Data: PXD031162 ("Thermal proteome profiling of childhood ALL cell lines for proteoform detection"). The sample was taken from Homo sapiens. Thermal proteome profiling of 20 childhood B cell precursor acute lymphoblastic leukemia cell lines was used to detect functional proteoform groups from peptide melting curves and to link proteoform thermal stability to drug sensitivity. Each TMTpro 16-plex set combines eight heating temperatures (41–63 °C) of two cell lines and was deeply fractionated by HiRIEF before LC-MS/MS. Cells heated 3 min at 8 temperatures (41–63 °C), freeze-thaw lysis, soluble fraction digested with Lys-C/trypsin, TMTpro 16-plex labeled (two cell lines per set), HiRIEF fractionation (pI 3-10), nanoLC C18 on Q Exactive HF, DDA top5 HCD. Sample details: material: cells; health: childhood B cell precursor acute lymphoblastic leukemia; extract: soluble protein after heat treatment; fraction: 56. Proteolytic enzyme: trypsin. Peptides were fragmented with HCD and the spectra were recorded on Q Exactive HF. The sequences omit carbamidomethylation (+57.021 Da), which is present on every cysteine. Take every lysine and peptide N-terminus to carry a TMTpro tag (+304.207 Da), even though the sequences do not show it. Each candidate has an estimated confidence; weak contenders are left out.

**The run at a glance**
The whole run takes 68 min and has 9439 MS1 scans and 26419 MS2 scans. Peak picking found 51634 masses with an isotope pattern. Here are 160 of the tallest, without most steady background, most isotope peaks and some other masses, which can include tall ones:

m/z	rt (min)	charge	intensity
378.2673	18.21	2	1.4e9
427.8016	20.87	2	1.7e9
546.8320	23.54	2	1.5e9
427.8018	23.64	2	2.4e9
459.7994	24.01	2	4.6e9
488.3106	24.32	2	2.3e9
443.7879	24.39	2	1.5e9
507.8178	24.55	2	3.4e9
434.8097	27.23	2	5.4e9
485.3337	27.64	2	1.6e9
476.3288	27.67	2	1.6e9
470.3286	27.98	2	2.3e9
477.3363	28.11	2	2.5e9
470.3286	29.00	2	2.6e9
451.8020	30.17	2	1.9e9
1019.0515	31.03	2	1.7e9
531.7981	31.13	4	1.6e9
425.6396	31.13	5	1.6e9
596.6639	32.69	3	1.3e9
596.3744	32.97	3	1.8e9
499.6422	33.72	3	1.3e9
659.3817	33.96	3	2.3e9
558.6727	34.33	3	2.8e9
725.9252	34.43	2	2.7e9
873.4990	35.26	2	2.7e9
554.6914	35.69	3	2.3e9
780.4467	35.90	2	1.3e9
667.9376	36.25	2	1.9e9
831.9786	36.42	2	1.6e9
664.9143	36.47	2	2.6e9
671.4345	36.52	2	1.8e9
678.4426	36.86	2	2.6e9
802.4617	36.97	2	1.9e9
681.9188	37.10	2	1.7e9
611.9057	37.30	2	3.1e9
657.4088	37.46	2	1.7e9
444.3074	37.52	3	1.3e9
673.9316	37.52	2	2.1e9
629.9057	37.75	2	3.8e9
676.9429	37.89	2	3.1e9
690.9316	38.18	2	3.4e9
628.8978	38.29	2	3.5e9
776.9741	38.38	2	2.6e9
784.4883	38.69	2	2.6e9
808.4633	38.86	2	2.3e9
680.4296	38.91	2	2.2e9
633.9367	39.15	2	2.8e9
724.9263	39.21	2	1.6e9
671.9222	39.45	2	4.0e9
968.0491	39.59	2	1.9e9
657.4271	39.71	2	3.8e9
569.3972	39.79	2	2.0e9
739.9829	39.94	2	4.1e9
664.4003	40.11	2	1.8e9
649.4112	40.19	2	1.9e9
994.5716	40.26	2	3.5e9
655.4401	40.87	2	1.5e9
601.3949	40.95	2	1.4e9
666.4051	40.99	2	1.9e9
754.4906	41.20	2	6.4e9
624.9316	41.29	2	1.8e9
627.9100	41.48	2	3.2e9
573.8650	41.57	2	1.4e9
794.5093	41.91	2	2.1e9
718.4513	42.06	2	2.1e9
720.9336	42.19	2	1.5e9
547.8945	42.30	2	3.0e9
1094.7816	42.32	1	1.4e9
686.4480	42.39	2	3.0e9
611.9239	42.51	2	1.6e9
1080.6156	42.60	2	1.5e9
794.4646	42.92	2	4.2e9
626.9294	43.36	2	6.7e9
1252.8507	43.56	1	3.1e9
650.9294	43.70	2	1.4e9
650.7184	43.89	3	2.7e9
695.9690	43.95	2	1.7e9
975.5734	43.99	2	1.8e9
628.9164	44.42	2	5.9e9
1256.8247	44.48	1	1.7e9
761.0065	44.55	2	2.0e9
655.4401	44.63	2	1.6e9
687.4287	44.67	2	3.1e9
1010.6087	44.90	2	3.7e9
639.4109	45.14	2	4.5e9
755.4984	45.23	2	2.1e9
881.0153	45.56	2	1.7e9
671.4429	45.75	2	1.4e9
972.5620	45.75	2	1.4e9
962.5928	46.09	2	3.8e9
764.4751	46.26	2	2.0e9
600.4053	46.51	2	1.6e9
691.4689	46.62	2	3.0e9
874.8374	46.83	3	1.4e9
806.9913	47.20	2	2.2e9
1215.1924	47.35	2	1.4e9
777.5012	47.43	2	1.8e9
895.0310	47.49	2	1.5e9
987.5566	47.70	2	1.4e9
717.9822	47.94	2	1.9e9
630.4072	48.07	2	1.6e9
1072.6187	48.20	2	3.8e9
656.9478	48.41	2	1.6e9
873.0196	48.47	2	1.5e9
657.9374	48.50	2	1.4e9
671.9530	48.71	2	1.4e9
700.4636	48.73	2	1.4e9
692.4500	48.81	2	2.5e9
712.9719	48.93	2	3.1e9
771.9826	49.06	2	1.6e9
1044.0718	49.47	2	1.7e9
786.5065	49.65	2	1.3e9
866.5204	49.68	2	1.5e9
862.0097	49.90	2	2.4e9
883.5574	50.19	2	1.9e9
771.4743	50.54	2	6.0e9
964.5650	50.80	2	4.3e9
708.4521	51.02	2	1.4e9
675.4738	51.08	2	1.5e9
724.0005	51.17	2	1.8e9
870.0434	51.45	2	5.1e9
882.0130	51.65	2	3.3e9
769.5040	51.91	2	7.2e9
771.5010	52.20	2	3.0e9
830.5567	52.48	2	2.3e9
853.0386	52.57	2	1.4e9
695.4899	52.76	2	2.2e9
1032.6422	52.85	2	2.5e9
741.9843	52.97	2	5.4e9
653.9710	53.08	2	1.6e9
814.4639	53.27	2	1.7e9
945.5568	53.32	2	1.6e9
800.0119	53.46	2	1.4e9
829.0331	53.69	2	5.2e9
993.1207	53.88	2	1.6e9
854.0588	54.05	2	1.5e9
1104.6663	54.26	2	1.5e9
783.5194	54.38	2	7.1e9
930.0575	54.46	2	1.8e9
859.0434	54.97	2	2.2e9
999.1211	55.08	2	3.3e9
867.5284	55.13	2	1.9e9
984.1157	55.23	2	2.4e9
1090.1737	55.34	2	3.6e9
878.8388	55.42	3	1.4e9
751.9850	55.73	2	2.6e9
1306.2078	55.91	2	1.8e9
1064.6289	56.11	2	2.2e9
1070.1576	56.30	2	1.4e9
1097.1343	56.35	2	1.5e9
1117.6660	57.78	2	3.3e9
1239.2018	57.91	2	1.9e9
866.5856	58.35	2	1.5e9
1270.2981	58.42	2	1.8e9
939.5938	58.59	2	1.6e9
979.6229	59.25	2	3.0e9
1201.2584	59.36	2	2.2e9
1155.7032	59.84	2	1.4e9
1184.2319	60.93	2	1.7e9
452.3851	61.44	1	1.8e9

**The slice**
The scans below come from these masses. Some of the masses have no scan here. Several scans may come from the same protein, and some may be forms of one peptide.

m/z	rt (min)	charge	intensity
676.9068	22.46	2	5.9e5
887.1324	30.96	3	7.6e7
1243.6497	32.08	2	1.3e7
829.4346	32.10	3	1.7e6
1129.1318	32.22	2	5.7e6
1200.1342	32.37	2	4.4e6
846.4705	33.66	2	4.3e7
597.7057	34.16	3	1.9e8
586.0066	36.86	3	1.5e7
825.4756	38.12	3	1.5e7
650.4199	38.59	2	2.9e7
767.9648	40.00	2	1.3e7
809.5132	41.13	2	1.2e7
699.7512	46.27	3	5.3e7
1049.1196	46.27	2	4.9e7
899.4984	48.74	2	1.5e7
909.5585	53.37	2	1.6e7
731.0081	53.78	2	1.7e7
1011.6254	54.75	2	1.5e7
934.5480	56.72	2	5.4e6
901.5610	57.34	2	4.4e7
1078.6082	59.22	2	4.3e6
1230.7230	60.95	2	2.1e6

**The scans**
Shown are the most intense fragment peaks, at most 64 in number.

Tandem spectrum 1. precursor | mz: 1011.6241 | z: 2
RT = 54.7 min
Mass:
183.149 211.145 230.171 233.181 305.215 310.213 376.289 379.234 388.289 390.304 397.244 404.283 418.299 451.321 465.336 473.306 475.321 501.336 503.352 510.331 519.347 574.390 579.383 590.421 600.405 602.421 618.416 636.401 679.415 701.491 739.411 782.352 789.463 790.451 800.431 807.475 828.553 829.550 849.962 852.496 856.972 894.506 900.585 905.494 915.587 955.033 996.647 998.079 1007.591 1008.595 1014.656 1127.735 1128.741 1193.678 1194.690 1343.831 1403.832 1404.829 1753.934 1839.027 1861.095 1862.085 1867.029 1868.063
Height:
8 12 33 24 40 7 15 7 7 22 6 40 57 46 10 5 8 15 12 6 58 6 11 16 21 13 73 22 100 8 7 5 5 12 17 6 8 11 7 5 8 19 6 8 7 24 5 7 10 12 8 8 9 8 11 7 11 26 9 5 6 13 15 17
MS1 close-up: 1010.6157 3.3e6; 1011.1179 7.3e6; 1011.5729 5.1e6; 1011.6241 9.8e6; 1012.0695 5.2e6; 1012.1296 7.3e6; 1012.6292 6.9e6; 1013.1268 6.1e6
Annotation: 183.149 [int. PL-28] | 211.145 [int. PL] | 305.215 [whole tag] | 310.213 [int. VPL] | 390.304 [a1] | 397.244 [int. VPLS] | 418.299 [b1] | 451.321 [y1] | 501.336 [b2-18] | 510.331 [int. PLSVI] | 519.347 [b2] | 590.421 [a3] | 600.405 [b3-18] | 618.416 [b3] | 679.415 [y3] | 789.463 [y4-18] | 790.451 [y4-17] | 807.475 [y4] | 828.553 [b5] | 829.550 [b5+i] | 894.506 [y5] | 915.587 [b6] | 996.647 [b7-18] | 1007.591 [y6] | 1008.595 [y6+i] | 1014.656 [b7] | 1127.735 [b8] | 1128.741 [b8+i] | 1403.832 [y10] | 1404.829 [y10+i]
Call: ITVPLSVISQPMK as its M+1 isotope (prob. 99%)
Protein: Nuclear factor related to kappa-B-binding protein (NFRKB, Q6P4R8)

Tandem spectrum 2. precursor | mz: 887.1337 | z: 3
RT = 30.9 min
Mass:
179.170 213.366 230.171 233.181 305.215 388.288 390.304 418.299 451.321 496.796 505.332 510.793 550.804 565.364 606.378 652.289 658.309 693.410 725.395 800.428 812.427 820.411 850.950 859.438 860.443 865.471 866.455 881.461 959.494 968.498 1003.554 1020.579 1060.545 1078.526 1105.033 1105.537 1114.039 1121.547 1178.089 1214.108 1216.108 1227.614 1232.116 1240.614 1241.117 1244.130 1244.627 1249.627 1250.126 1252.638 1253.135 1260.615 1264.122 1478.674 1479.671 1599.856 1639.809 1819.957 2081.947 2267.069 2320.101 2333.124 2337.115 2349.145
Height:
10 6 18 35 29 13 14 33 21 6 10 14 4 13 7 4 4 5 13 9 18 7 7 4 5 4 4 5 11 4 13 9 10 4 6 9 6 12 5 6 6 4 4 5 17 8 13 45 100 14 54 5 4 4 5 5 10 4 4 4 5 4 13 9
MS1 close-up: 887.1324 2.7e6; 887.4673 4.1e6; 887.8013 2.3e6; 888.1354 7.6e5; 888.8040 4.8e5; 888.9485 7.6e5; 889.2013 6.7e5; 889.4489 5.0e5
Annotation: 305.215 [whole tag] | 390.304 [a1] | 418.299 [b1] | 451.321 [y1] | 505.332 [b2] | 510.793 [b7^2] | 550.804 [b8-17^2] | 565.364 [y2] | 606.378 [b3] | 693.410 [b4] | 725.395 [y3] | 800.428 [b13^2] | 812.427 [y4] | 820.411 [y12^2] | 850.950 [b14^2] | 881.461 [parent-17^3] | 959.494 [y5] | 1003.554 [b7-17] | 1020.579 [b7] | 1060.545 [y6] | 1105.033 [b18^2] | 1105.537 [b18^2+i] | 1121.547 [y18^2] | 1260.615 [y8] | 1599.856 [b13] | 1639.809 [y12]
Call: LSTSGNRPPANAETFSCNK (prob. 99%)
Protein: Structural maintenance of chromosomes flexible hinge domain-containing protein 1 (SMCHD1, A6NHR9)

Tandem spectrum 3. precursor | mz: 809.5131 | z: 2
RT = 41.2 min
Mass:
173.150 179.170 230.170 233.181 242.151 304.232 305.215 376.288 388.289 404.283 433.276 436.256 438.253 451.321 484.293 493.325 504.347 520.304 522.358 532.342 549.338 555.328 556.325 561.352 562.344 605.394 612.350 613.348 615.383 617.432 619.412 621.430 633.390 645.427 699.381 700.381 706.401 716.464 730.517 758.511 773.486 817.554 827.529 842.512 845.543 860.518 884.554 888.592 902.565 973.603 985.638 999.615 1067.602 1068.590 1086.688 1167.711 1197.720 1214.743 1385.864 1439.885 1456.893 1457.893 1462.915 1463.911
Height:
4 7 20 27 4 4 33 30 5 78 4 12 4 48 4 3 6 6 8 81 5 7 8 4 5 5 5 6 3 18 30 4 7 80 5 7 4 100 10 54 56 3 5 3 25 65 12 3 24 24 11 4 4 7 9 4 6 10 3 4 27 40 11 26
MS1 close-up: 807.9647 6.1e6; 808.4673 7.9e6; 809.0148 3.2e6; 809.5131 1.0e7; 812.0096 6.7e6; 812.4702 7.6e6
Annotation: 242.151 [int. QL] | 305.215 [whole tag] | 376.288 [a1] | 404.283 [b1] | 451.321 [y1] | 504.347 [a2] | 522.358 [y2] | 532.342 [b2] | 617.432 [a3] | 619.412 [y3] | 645.427 [b3] | 716.464 [y4] | 730.517 [a4] | 758.511 [b4] | 773.486 [y5] | 817.554 [a5] | 827.529 [b5-18] | 842.512 [y6-18] | 845.543 [b5] | 860.518 [y6] | 884.554 [b6-18] | 902.565 [b6] | 973.603 [y7] | 999.615 [b7] | 1086.688 [y8] | 1167.711 [b9] | 1197.720 [y9-17] | 1214.743 [y9]
Call: VQLISGPPAK (prob. 99%)
Protein: Structural maintenance of chromosomes flexible hinge domain-containing protein 1 (SMCHD1, A6NHR9)
Apparently also in the isolation window: QSLPPGLAVK, 2+, precursor 809.52. Ions: 520.304 [b2] | 621.430 [y3] | 633.390 [b3] | 888.592 [y6] | 985.638 [y7]

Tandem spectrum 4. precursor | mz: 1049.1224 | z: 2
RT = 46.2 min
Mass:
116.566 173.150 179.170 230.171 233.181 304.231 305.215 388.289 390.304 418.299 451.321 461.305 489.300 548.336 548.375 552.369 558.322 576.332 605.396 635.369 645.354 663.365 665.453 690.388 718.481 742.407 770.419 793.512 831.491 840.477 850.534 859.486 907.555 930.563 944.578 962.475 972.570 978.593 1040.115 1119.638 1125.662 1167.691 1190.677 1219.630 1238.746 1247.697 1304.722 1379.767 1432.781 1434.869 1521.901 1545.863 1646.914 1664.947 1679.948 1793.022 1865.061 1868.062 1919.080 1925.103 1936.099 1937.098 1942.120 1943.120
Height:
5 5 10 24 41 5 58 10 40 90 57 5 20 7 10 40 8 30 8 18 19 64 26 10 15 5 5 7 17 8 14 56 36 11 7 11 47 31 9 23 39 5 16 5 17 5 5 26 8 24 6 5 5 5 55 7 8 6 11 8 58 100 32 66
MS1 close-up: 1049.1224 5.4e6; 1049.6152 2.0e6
Annotation: 305.215 [whole tag] | 390.304 [a1] | 418.299 [b1] | 451.321 [y1] | 548.375 [y2] | 605.396 [y3] | 690.388 [b9^2] | 718.481 [y4] | 840.477 [y12^2] | 930.563 [y6] | 1040.115 [parent-18^2] | 1167.691 [b7] | 1379.767 [b9] | 1646.914 [b12] | 1679.948 [y12]
Call: LPSYFVRPDLGPK (prob. 99%)
Protein: Lysine-specific demethylase 3B (KDM3B, Q7LBC6)

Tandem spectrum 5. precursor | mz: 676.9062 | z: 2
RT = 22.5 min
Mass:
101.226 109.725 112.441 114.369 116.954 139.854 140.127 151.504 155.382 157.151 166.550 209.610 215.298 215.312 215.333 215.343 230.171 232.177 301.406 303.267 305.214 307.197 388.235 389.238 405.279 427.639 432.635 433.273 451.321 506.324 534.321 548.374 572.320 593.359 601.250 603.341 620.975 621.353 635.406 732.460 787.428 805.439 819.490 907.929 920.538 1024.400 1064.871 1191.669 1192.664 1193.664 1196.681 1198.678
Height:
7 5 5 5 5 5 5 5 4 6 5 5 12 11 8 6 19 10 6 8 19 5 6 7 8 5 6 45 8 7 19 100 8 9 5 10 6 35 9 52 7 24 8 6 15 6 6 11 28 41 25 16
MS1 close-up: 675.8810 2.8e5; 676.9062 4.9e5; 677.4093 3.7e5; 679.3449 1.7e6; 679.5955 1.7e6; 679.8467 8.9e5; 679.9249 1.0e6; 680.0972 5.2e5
Annotation: 305.214 [whole tag] | 405.279 [a1] | 433.273 [b1] | 451.321 [y1] | 506.324 [a2] | 534.321 [b2] | 548.374 [y2] | 593.359 [a3] | 603.341 [b3-18] | 621.353 [b3] | 635.406 [y3] | 732.460 [y4] | 787.428 [b5-18] | 805.439 [b5] | 819.490 [y5] | 920.538 [y6]
Call: QTSPSPK (prob. 99%)
Protein: Adenylyl cyclase-associated protein 1 (CAP1, Q01518) (or a close relative)

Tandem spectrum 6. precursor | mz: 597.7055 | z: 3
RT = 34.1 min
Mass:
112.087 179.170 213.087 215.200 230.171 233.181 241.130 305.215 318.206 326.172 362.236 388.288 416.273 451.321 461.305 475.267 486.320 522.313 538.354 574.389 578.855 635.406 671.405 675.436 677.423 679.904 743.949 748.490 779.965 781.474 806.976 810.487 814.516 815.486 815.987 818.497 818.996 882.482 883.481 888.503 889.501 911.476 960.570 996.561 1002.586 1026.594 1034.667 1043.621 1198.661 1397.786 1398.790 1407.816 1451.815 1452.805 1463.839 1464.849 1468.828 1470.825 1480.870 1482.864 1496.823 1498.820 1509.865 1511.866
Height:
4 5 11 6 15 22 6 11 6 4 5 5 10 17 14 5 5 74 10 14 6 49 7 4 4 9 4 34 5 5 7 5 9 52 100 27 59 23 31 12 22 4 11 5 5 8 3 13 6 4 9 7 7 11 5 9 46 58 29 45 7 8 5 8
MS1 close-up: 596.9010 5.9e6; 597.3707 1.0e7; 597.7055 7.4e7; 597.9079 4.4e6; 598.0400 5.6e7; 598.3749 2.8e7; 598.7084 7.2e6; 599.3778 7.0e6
Annotation: 112.087 [R-17 immonium] | 305.215 [whole tag] | 318.206 [y3^2] | 326.172 [int. PDL] | 362.236 [b1] | 416.273 [b5^2] | 451.321 [y1] | 461.305 [b2] | 522.313 [b7^2] | 538.354 [y2] | 574.389 [b3] | 578.855 [b8^2] | 635.406 [y3] | 675.436 [b4] | 748.490 [y4] | 814.516 [b5-17] | 960.570 [y6] | 1026.594 [b7-17] | 1043.621 [b7]
Call: GVITRPDLPSK (prob. 99%)
Protein: Structural maintenance of chromosomes flexible hinge domain-containing protein 1 (SMCHD1, A6NHR9)

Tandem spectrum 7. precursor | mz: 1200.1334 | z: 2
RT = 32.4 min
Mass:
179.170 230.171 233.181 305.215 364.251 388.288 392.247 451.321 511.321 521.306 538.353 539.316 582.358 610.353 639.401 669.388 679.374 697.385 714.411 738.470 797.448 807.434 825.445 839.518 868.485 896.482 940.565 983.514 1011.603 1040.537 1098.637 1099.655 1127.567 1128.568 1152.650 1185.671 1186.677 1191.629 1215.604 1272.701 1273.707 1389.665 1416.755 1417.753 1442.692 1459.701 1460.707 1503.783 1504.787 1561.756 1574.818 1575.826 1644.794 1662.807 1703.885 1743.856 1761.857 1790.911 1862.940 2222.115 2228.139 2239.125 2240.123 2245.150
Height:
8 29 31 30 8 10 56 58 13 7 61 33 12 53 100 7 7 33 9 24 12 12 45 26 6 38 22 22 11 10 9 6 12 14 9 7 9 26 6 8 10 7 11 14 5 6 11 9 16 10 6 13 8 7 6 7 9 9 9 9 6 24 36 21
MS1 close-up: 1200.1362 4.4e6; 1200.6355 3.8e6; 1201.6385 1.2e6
Annotation: 305.215 [whole tag] | 364.251 [a1] | 392.247 [b1] | 451.321 [y1] | 511.321 [a2] | 521.306 [b2-18] | 538.353 [y2] | 539.316 [b2] | 582.358 [a3] | 610.353 [b3] | 639.401 [y3] | 669.388 [a4] | 679.374 [b4-18] | 697.385 [b4] | 738.470 [y4] | 797.448 [a5] | 807.434 [b5-18] | 825.445 [b5] | 839.518 [y5] | 868.485 [a6] | 896.482 [b6] | 940.565 [y6] | 983.514 [b7] | 1011.603 [y7] | 1040.537 [b8] | 1098.637 [y8] | 1127.567 [b9] | 1128.568 [b9+i] | 1185.671 [y9] | 1186.677 [y9+i] | 1191.629 [parent-17^2] | 1272.701 [y10] | 1273.707 [y10+i] | 1416.755 [y12] | 1417.753 [y12+i] | 1459.701 [b13] | 1460.707 [b13+i] | 1503.783 [y13] | 1504.787 [y13+i] | 1574.818 [y14]
Call: SFASQASGSSSSATTVTSK (prob. 99%)
Protein: Lysine-specific demethylase 3B (KDM3B, Q7LBC6)

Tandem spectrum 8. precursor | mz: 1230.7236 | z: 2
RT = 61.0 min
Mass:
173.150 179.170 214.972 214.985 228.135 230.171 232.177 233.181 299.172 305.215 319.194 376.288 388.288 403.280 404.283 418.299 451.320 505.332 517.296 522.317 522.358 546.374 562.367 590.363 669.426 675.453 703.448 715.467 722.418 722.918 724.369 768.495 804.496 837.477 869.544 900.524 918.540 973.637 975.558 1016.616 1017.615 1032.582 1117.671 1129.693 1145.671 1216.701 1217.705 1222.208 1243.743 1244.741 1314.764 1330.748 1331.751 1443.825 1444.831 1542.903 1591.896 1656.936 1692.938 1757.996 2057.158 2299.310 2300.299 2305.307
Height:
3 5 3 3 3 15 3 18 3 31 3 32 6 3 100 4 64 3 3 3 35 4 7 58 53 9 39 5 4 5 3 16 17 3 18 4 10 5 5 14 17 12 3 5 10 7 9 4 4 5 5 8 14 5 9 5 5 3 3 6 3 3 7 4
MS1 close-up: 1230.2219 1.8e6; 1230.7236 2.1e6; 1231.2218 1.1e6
Annotation: 228.135 [int. NI] | 299.172 [int. LAN] | 305.215 [whole tag] | 376.288 [a1] | 404.283 [b1] | 451.320 [y1] | 505.332 [y2-17] | 522.358 [y2] | 562.367 [a2] | 590.363 [b2] | 669.426 [y3] | 675.453 [a3] | 703.448 [b3] | 768.495 [y4] | 804.496 [b4] | 869.544 [y5] | 900.524 [b5-18] | 918.540 [b5] | 975.558 [b6] | 1016.616 [y6] | 1017.615 [y6+i] | 1032.582 [b7] | 1117.671 [a8] | 1129.693 [y7] | 1145.671 [b8] | 1216.701 [b9] | 1217.705 [b9+i] | 1243.743 [y8] | 1244.741 [y8+i] | 1314.764 [y9] | 1330.748 [b10] | 1331.751 [b10+i] | 1443.825 [b11] | 1444.831 [b11+i]
Call: VWITNGGLANIFTVFAK as its M+1 isotope (prob. 90%)

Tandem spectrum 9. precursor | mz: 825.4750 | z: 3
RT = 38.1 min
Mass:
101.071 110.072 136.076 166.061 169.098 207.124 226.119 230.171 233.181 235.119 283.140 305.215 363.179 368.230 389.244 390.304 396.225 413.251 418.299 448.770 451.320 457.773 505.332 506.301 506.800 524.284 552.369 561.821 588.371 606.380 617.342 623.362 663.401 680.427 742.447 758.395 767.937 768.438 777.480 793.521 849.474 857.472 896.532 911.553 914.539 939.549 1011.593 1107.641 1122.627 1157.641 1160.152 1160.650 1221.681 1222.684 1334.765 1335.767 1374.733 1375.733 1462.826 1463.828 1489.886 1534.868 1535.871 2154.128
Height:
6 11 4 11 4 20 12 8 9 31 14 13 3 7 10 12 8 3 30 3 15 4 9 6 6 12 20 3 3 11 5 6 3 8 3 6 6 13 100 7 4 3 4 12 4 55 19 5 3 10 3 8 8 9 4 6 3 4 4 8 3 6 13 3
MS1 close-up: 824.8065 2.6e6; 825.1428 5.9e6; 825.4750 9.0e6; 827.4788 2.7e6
Annotation: 101.071 [Q immonium] | 110.072 [H immonium] | 136.076 [Y immonium] | 169.098 [int. PA] | 207.124 [int. PH-28] | 226.119 [int. QP] | 235.119 [int. PH] | 283.140 [int. PAGG] | 305.215 [whole tag] | 363.179 [int. QPH] | 389.244 [y4^2] | 390.304 [a1] | 396.225 [int. GIQP] | 418.299 [b1] | 448.770 [y5-18^2] | 451.320 [y1] | 457.773 [y5^2] | 505.332 [b2] | 506.301 [y6^2] | 506.800 [y6^2+i] | 524.284 [int. PAGGIQ] | 552.369 [y2] | 561.821 [y7-17^2] | 588.371 [b3-18] | 606.380 [b3] | 663.401 [y3-17] | 680.427 [y3] | 767.937 [y12^2] | 768.438 [y12^2+i] | 777.480 [y4] | 896.532 [y5-18] | 911.553 [a6] | 914.539 [y5] | 939.549 [b6] | 1011.593 [y6] | 1107.641 [b8] | 1122.627 [y7-17] | 1221.681 [b10] | 1222.684 [b10+i] | 1334.765 [b11] | 1335.767 [b11+i] | 1462.826 [b12] | 1463.828 [b12+i] | 1534.868 [y12] | 1535.871 [y12+i]
Call: ISTYGLPAGGIQPHPQTK as its M+1 isotope (prob. 90%)
Protein: CD2-associated protein (CD2AP, Q9Y5K6)

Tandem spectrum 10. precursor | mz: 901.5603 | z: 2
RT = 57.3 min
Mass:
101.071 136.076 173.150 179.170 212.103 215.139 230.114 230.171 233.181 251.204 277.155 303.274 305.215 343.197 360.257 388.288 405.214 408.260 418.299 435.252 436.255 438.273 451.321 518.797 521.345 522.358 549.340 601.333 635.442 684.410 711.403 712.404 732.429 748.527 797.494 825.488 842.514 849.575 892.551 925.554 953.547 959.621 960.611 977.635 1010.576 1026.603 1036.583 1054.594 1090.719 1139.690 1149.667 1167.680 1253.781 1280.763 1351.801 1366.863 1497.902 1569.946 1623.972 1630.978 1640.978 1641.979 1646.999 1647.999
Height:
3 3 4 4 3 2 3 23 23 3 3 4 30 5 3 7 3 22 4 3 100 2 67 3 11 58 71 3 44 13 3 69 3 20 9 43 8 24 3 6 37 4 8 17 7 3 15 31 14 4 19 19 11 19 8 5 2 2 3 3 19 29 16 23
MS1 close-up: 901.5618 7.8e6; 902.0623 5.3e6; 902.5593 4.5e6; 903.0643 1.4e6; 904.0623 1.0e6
Annotation: 101.071 [Q immonium] | 136.076 [Y immonium] | 212.103 [int. QT-18] | 215.139 [int. TL] | 230.114 [int. QT] | 277.155 [int. IY] | 305.215 [whole tag] | 343.197 [int. LQT] | 405.214 [int. YLQ] | 408.260 [a1] | 436.255 [b1] | 451.321 [y1] | 521.345 [a2] | 522.358 [y2] | 549.340 [b2] | 635.442 [y3] | 684.410 [a3] | 712.404 [b3] | 748.527 [y4] | 797.494 [a4] | 825.488 [b4] | 849.575 [y5] | 892.551 [parent-18^2] | 925.554 [a5] | 953.547 [b5] | 959.621 [y6-18] | 960.611 [y6-17] | 977.635 [y6] | 1026.603 [a6] | 1036.583 [b6-18] | 1054.594 [b6] | 1090.719 [y7] | 1139.690 [a7] | 1149.667 [b7-18] | 1167.680 [b7] | 1253.781 [y8] | 1280.763 [b8] | 1351.801 [b9] | 1366.863 [y9]
Call: MIYLQTLLAK (prob. 99%)
Protein: Breakpoint cluster region protein (BCR, P11274)

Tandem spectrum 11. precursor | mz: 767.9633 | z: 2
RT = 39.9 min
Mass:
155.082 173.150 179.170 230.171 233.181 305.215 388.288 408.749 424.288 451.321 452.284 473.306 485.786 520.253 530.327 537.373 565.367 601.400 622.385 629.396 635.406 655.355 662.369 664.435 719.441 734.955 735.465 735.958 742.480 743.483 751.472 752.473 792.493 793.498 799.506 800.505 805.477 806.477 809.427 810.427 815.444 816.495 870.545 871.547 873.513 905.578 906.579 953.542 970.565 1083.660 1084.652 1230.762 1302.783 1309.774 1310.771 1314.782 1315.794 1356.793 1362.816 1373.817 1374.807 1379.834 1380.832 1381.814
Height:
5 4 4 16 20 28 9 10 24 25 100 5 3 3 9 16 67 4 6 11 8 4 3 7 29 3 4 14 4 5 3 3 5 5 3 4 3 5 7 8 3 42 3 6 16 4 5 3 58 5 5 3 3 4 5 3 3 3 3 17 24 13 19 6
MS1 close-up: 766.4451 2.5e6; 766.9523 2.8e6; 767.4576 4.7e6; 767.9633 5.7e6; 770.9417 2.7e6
Annotation: 155.082 [int. PG] | 305.215 [whole tag] | 408.749 [y5^2] | 424.288 [a1] | 451.321 [y1] | 452.284 [b1] | 485.786 [y7^2] | 520.253 [int. PGPPGN] | 537.373 [a2] | 565.367 [b2] | 622.385 [y3] | 719.441 [b4] | 816.495 [b5] | 873.513 [y6] | 953.542 [y7-17] | 970.565 [b7]
Call: FIPGPPGNK (prob. 90%)
Protein: Structural maintenance of chromosomes flexible hinge domain-containing protein 1 (SMCHD1, A6NHR9)

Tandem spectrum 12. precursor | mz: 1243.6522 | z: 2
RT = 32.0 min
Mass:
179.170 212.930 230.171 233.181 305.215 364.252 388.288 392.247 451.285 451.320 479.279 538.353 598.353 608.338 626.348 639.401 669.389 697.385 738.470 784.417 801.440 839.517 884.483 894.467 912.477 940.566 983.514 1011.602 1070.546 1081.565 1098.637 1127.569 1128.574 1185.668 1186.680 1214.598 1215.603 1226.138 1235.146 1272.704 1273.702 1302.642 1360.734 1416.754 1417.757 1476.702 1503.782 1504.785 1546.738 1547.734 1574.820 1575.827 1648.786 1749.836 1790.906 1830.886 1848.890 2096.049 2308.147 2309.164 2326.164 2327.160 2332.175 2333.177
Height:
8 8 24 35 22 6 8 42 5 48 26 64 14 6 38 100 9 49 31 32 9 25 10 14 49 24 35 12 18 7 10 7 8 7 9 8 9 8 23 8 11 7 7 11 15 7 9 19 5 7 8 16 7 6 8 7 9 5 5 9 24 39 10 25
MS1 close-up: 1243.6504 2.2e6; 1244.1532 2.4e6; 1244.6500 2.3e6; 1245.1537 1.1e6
Compared with scan 7, this peptide measures about 87.04 Da heavier. The peaks in common include scan 7's y6, y7, y8, y9, y10, y12, y13 and y14. Moved by the same mass: that scan's b2 to 626.348 (b3 here), b3 to 697.385 (b4 here), b4 to 784.417 (b5 here), b5 to 912.477 (b6 here), b6 to 983.514 (b7 here).
Annotation: 305.215 [whole tag] | 364.252 [a1] | 392.247 [b1] | 451.285 [a2] | 451.320 [y1] | 479.279 [b2] | 538.353 [y2] | 598.353 [a3] | 608.338 [b3-18] | 626.348 [b3] | 639.401 [y3] | 669.389 [a4] | 697.385 [b4] | 738.470 [y4] | 784.417 [b5] | 839.517 [y5] | 884.483 [a6] | 894.467 [b6-18] | 912.477 [b6] | 940.566 [y6] | 983.514 [b7] | 1011.602 [y7] | 1070.546 [b8] | 1098.637 [y8] | 1127.569 [b9] | 1128.574 [b9+i] | 1185.668 [y9] | 1186.680 [y9+i] | 1214.598 [b10] | 1215.603 [b10+i] | 1235.146 [parent-17^2] | 1272.704 [y10] | 1273.702 [y10+i] | 1416.754 [y12] | 1417.757 [y12+i] | 1503.782 [y13] | 1546.738 [b14] | 1547.734 [b14+i] | 1574.820 [y14] | 1830.886 [b17-17]
Call: SSFASQASGSSSSATTVTSK (prob. 99%)
Protein: Lysine-specific demethylase 3B (KDM3B, Q7LBC6)

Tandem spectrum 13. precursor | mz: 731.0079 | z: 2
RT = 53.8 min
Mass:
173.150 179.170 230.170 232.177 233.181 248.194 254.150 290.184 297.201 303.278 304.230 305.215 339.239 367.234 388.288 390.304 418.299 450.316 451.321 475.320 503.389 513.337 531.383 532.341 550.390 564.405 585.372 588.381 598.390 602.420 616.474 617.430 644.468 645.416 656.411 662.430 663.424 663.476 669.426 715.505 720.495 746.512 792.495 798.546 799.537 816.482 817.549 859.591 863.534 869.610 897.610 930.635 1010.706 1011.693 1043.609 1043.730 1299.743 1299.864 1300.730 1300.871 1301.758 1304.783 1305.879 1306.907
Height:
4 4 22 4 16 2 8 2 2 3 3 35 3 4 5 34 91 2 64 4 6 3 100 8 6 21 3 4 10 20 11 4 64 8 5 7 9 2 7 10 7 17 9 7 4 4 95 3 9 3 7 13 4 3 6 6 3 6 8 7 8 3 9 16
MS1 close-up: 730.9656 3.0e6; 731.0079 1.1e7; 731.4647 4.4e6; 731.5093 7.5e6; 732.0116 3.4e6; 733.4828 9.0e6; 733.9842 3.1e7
Annotation: 254.150 [int. PGV] | 305.215 [whole tag] | 367.234 [int. LPGV] | 390.304 [a1] | 418.299 [b1] | 451.321 [y1] | 503.389 [a2] | 531.383 [b2] | 564.405 [y2] | 616.474 [a3] | 644.468 [b3] | 663.476 [y3] | 720.495 [y4] | 798.546 [b5] | 817.549 [y5] | 869.610 [a6] | 897.610 [b6] | 930.635 [y6]
Call: LLLPGVIK (prob. 99%)
Protein: DNA ligase 3 (LIG3, P49916)
Apparently also in the isolation window: IGGIFAFK, 2+, precursor 730.96. Ions: 475.320 [b2] | 532.341 [b3] | 598.390 [y2] | 669.426 [y3] | 792.495 [b5] | 863.534 [b6]

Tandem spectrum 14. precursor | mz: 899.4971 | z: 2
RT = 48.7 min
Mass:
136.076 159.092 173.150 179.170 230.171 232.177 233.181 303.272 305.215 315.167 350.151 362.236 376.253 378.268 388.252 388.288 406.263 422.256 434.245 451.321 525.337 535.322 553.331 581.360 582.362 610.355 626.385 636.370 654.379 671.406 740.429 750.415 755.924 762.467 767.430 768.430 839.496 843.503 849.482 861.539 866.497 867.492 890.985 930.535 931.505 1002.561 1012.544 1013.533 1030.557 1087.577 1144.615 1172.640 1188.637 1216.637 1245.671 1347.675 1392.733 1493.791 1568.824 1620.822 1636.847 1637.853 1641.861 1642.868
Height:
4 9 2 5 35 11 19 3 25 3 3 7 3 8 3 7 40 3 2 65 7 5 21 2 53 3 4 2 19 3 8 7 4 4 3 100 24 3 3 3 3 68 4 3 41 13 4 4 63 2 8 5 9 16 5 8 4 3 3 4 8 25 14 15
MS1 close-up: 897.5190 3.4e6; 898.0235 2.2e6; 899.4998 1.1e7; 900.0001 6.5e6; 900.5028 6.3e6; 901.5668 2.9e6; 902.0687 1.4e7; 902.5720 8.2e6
Annotation: 136.076 [Y immonium] | 159.092 [W immonium] | 305.215 [whole tag] | 315.167 [int. TNV] | 350.151 [int. YW] | 378.268 [a1] | 406.263 [b1] | 451.321 [y1] | 525.337 [a2] | 535.322 [b2-18] | 553.331 [b2] | 582.362 [y2] | 626.385 [a3] | 636.370 [b3-18] | 654.379 [b3] | 740.429 [a4] | 750.415 [b4-18] | 768.430 [b4] | 839.496 [a5] | 849.482 [b5-18] | 867.492 [b5] | 890.985 [parent-17^2] | 931.505 [y4] | 1002.561 [a6] | 1012.544 [b6-18] | 1013.533 [b6-17] | 1030.557 [b6] | 1144.615 [y6] | 1188.637 [a7] | 1216.637 [b7] | 1245.671 [y7] | 1347.675 [b8] | 1392.733 [y8]
Call: TFTNVYWMK (prob. 99%)
Protein: Peptide deformylase, mitochondrial (PDF, Q9HBH1)

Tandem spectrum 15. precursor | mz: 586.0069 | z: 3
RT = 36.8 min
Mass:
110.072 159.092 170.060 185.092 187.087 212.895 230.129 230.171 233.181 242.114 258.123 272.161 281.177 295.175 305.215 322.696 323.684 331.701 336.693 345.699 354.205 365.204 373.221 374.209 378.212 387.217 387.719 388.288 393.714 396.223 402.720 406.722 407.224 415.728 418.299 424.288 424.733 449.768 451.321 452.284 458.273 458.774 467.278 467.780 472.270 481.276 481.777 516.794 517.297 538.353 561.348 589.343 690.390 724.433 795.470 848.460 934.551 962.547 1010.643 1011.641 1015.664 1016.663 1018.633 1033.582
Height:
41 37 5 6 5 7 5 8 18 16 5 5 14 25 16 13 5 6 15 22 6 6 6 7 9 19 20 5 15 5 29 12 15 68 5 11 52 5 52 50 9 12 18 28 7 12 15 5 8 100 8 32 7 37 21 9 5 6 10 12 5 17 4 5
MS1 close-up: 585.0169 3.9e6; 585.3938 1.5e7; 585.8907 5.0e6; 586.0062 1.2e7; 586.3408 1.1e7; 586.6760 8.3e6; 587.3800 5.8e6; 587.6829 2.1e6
Annotation: 110.072 [H immonium] | 159.092 [W immonium] | 230.129 [int. AW-28] | 258.123 [int. AW] | 272.161 [int. TGL] | 295.175 [b2^2] | 305.215 [whole tag] | 336.693 [b3-18^2] | 345.699 [b3^2] | 354.205 [y3-17^2] | 387.217 [b4-18^2] | 396.223 [b4^2] | 415.728 [b5-18^2] | 424.288 [a1] | 424.733 [b5^2] | 451.321 [y1] | 452.284 [b1] | 472.270 [b6-18^2] | 481.276 [b6^2] | 481.777 [b6^2+i] | 516.794 [b7^2] | 538.353 [y2] | 561.348 [a2] | 589.343 [b2] | 690.390 [b3] | 724.433 [y3] | 795.470 [y4] | 848.460 [b5]
Call: FHTTGLAWSK (prob. 99%)
Protein: Adenylyl cyclase-associated protein 1 (CAP1, Q01518)

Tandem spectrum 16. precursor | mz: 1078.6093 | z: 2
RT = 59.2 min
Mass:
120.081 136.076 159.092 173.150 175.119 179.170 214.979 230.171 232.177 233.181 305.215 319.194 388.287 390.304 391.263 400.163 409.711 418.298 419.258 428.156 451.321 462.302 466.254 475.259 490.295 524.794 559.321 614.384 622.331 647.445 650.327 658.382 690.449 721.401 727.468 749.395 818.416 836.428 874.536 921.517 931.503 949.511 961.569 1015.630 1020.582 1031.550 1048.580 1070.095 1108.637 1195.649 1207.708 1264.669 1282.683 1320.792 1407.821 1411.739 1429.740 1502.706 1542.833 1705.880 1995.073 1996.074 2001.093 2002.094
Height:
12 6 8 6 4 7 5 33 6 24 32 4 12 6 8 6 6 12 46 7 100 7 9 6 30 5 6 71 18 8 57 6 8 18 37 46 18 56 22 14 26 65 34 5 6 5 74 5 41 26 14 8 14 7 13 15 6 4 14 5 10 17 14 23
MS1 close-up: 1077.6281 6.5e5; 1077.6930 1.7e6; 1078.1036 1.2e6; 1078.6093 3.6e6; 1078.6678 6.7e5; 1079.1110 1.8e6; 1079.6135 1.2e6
Annotation: 120.081 [F immonium] | 136.076 [Y immonium] | 305.215 [whole tag] | 391.263 [a1] | 419.258 [b1] | 451.321 [y1] | 462.302 [a2] | 490.295 [b2] | 614.384 [y2] | 622.331 [a3] | 650.327 [b3] | 721.401 [a4] | 727.468 [y3] | 749.395 [b4] | 818.416 [b5-18] | 836.428 [b5] | 874.536 [y4] | 921.517 [a6] | 931.503 [b6-18] | 949.511 [b6] | 961.569 [y5] | 1020.582 [a7] | 1031.550 [b7-17] | 1048.580 [b7] | 1070.095 [parent-17^2] | 1108.637 [y6] | 1195.649 [b8] | 1207.708 [y7] | 1264.669 [b9-18] | 1282.683 [b9] | 1320.792 [y8] | 1407.821 [y9] | 1411.739 [b10-18] | 1429.740 [b10] | 1542.833 [b11]
Call: NACVSLVFSFLYK (prob. 99%)
Protein: AP-1 complex subunit mu-1 (AP1M1, Q9BXS5)

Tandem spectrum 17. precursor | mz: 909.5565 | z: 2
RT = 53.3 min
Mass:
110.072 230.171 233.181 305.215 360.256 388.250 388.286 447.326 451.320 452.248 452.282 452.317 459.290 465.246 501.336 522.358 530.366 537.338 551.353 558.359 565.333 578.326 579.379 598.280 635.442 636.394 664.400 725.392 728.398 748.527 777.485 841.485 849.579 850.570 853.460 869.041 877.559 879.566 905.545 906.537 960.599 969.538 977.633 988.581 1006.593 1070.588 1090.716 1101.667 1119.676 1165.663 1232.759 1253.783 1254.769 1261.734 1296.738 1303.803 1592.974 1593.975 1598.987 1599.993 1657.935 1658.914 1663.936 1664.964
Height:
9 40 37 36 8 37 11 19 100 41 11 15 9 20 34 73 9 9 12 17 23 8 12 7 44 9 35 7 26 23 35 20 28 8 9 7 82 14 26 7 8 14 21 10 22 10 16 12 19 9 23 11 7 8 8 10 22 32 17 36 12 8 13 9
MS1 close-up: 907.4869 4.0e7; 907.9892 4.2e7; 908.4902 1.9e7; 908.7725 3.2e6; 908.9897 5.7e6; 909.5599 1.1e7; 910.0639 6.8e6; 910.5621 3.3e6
Against scan 10, this peptide measures about 15.99 Da heavier. Shared peaks include that scan's y1, y2, y3, y4, y5, y6, y7 and y8. Moved by the same mass: that scan's b1 to 452.248, b2 to 565.333, b3 to 728.398, b4 to 841.485, b5 to 969.538.
Annotation: 305.215 [whole tag] | 451.320 [y1] | 452.248 [b1] | 501.336 [b2-64] | 522.358 [y2] | 537.338 [a2] | 565.333 [b2] | 635.442 [y3] | 664.400 [b3-64] | 728.398 [b3] | 748.527 [y4] | 777.485 [b4-64] | 841.485 [b4] | 849.579 [y5] | 877.559 [parent-64^2] | 905.545 [b5-64] | 960.599 [y6-17] | 969.538 [b5] | 977.633 [y6] | 1006.593 [b6-64] | 1070.588 [b6] | 1090.716 [y7] | 1119.676 [b7-64] | 1165.663 [b7-18] | 1232.759 [b8-64] | 1253.783 [y8] | 1303.803 [b9-64]
Call: M(ox)IYLQTLLAK (prob. 99%)
Protein: Breakpoint cluster region protein (BCR, P11274)

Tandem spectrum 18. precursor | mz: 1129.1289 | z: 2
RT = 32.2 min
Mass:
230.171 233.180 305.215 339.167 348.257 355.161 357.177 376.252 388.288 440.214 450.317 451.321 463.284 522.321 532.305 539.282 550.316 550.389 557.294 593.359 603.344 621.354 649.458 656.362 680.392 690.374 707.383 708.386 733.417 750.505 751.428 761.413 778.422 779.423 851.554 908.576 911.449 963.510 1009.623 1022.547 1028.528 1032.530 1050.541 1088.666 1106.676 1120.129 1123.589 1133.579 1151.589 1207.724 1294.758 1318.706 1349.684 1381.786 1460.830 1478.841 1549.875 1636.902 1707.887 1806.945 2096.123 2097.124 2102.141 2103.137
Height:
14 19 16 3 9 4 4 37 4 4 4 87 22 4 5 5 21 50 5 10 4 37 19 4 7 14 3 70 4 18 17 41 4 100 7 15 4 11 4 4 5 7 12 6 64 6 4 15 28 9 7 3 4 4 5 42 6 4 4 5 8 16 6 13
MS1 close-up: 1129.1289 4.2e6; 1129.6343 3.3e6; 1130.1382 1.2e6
Annotation: 305.215 [whole tag] | 348.257 [a1] | 357.177 [int. TPTG] | 376.252 [b1] | 451.321 [y1] | 463.284 [b2] | 522.321 [a3] | 532.305 [b3-18] | 550.316 [b3] | 550.389 [y2] | 557.294 [int. PTGTTV] | 593.359 [a4] | 603.344 [b4-18] | 621.354 [b4] | 649.458 [y3] | 680.392 [a5] | 690.374 [b5-18] | 708.386 [b5] | 750.505 [y4] | 751.428 [a6] | 761.413 [b6-18] | 779.423 [b6] | 851.554 [y5] | 908.576 [y6] | 963.510 [b8] | 1009.623 [y7] | 1022.547 [a9] | 1032.530 [b9-18] | 1050.541 [b9] | 1088.666 [y8-18] | 1106.676 [y8] | 1120.129 [parent-18^2] | 1123.589 [a10] | 1133.579 [b10-18] | 1151.589 [b10] | 1207.724 [y9] | 1294.758 [y10] | 1349.684 [b12] | 1381.786 [y11] | 1460.830 [y12-18] | 1478.841 [y12] | 1549.875 [y13] | 1636.902 [y14] | 1707.887 [b16] | 1806.945 [b17]
Call: ASSASAPSSTPTGTTVVK (prob. 99%)
Protein: Nuclear factor related to kappa-B-binding protein (NFRKB, Q6P4R8)

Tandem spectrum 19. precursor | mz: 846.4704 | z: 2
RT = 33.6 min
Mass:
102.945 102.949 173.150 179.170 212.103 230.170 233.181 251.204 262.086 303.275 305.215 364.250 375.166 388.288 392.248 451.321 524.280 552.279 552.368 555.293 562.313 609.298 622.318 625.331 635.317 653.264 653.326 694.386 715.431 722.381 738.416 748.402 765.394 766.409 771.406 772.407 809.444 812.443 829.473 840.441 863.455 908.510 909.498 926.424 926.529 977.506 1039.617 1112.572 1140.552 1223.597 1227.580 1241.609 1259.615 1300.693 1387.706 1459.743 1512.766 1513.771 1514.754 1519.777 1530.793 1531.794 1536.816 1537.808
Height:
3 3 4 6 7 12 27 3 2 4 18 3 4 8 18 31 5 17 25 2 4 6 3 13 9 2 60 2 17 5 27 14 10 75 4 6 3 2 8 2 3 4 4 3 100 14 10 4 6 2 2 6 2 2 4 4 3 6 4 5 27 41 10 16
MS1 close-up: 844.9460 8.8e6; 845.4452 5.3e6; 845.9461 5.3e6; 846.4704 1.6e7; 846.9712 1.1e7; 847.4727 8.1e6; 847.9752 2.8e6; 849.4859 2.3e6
Annotation: 212.103 [int. PN] | 262.086 [int. CT] | 305.215 [whole tag] | 364.250 [a1] | 375.166 [int. PNY] | 392.248 [b1] | 451.321 [y1] | 524.280 [a2] | 552.279 [b2] | 552.368 [y2] | 625.331 [a3] | 635.317 [b3-18] | 653.326 [b3] | 715.431 [y3] | 738.416 [a4] | 748.402 [b4-18] | 766.409 [b4] | 812.443 [y4-17] | 829.473 [y4] | 863.455 [b5] | 908.510 [y5-18] | 909.498 [y5-17] | 926.529 [y5] | 977.506 [b6] | 1039.617 [y6] | 1223.597 [b8-18] | 1241.609 [b8] | 1300.693 [y8]
Call: SCTLPNYTK (prob. 99%)
Protein: Structural maintenance of chromosomes flexible hinge domain-containing protein 1 (SMCHD1, A6NHR9)

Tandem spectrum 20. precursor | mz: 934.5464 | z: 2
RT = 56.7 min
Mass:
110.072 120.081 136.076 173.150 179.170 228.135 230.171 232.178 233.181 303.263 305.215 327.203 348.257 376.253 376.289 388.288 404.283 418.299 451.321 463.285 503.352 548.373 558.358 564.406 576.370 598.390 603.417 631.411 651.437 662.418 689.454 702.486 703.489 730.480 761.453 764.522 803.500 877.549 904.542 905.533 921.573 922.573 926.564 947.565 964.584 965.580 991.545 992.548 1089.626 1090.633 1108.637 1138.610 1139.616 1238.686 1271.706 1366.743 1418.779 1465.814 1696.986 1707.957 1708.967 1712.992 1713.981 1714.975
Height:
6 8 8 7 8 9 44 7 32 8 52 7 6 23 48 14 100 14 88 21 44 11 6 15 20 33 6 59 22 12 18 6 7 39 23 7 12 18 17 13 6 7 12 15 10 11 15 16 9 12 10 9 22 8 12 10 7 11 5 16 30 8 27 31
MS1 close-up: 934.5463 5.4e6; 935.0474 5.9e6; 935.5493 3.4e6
Annotation: 120.081 [F immonium] | 136.076 [Y immonium] | 228.135 [int. VQ] | 305.215 [whole tag] | 327.203 [int. VQV] | 376.289 [a1] | 404.283 [b1] | 451.321 [y1] | 503.352 [b2] | 598.390 [y2] | 603.417 [a3] | 631.411 [b3] | 702.486 [a4] | 730.480 [b4] | 761.453 [y3] | 877.549 [b5] | 964.584 [b6] | 965.580 [b6+i] | 991.545 [y5] | 992.548 [y5+i] | 1089.626 [b7-18] | 1090.633 [b7-18+i] | 1138.610 [y6]
Call: VVQVFSE(me)YFK (prob. 90%)
Protein: AP-1 complex subunit mu-1 (AP1M1, Q9BXS5)

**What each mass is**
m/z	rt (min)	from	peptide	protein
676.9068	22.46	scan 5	QTSPSPK	CAP1 (or a close relative)
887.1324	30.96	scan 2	LSTSGNRPPANAETFSCNK	SMCHD1
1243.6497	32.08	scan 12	SSFASQASGSSSSATTVTSK	KDM3B
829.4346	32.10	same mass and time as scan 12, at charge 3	SSFASQASGSSSSATTVTSK	KDM3B
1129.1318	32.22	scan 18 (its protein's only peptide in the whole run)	ASSASAPSSTPTGTTVVK	NFRKB (rests on one peptide)
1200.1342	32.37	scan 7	SFASQASGSSSSATTVTSK	KDM3B
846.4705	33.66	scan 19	SCTLPNYTK	SMCHD1
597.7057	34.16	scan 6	GVITRPDLPSK	SMCHD1
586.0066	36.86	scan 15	FHTTGLAWSK	CAP1
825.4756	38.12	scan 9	ISTYGLPAGGIQPHPQTK as its M+1 isotope	CD2AP
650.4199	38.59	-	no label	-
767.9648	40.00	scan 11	FIPGPPGNK	SMCHD1
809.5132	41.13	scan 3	VQLISGPPAK	SMCHD1
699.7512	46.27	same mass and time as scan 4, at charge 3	LPSYFVRPDLGPK	KDM3B
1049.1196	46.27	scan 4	LPSYFVRPDLGPK	KDM3B
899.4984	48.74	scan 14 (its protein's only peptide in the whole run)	TFTNVYWMK	PDF (rests on one peptide)
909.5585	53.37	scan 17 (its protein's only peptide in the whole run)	M(ox)IYLQTLLAK	BCR (rests on one peptide)
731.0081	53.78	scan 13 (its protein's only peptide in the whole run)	LLLPGVIK	LIG3 (rests on one peptide)
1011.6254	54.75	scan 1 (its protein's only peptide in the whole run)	ITVPLSVISQPMK as its M+1 isotope	NFRKB (rests on one peptide)
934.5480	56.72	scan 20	VVQVFSE(me)YFK	AP1M1
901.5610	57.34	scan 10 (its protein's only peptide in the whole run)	MIYLQTLLAK	BCR (rests on one peptide)
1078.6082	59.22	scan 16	NACVSLVFSFLYK	AP1M1
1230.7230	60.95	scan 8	VWITNGGLANIFTVFAK as its M+1 isotope	-

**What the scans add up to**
- Scans 1 and 18: 2 peptides of Nuclear factor related to kappa-B-binding protein (NFRKB, Q6P4R8). These scans cover residues 1026-1043 and 1184-1196 of its 1299 residues.
- Scans 2, 3, 6, 11 and 19: 5 peptides of Structural maintenance of chromosomes flexible hinge domain-containing protein 1 (SMCHD1, A6NHR9). These scans cover residues 581-591, 1224-1232, 1247-1256, 1417-1435 and 1709-1717 of its 2005 residues.
- Scans 4, 7 and 12: 3 peptides of Lysine-specific demethylase 3B (KDM3B, Q7LBC6). These scans cover residues 650-669 and 1527-1539 of its 1761 residues.
- Scans 5 and 15: 2 peptides of Adenylyl cyclase-associated protein 1 (CAP1, Q01518). These scans cover residues 200-209 and 306-312 of its 475 residues. 1 of the peptides could also come from a close relative.
- Scans 16 and 20: 2 peptides of AP-1 complex subunit mu-1 (AP1M1, Q9BXS5). These scans cover residues 74-96 of its 423 residues.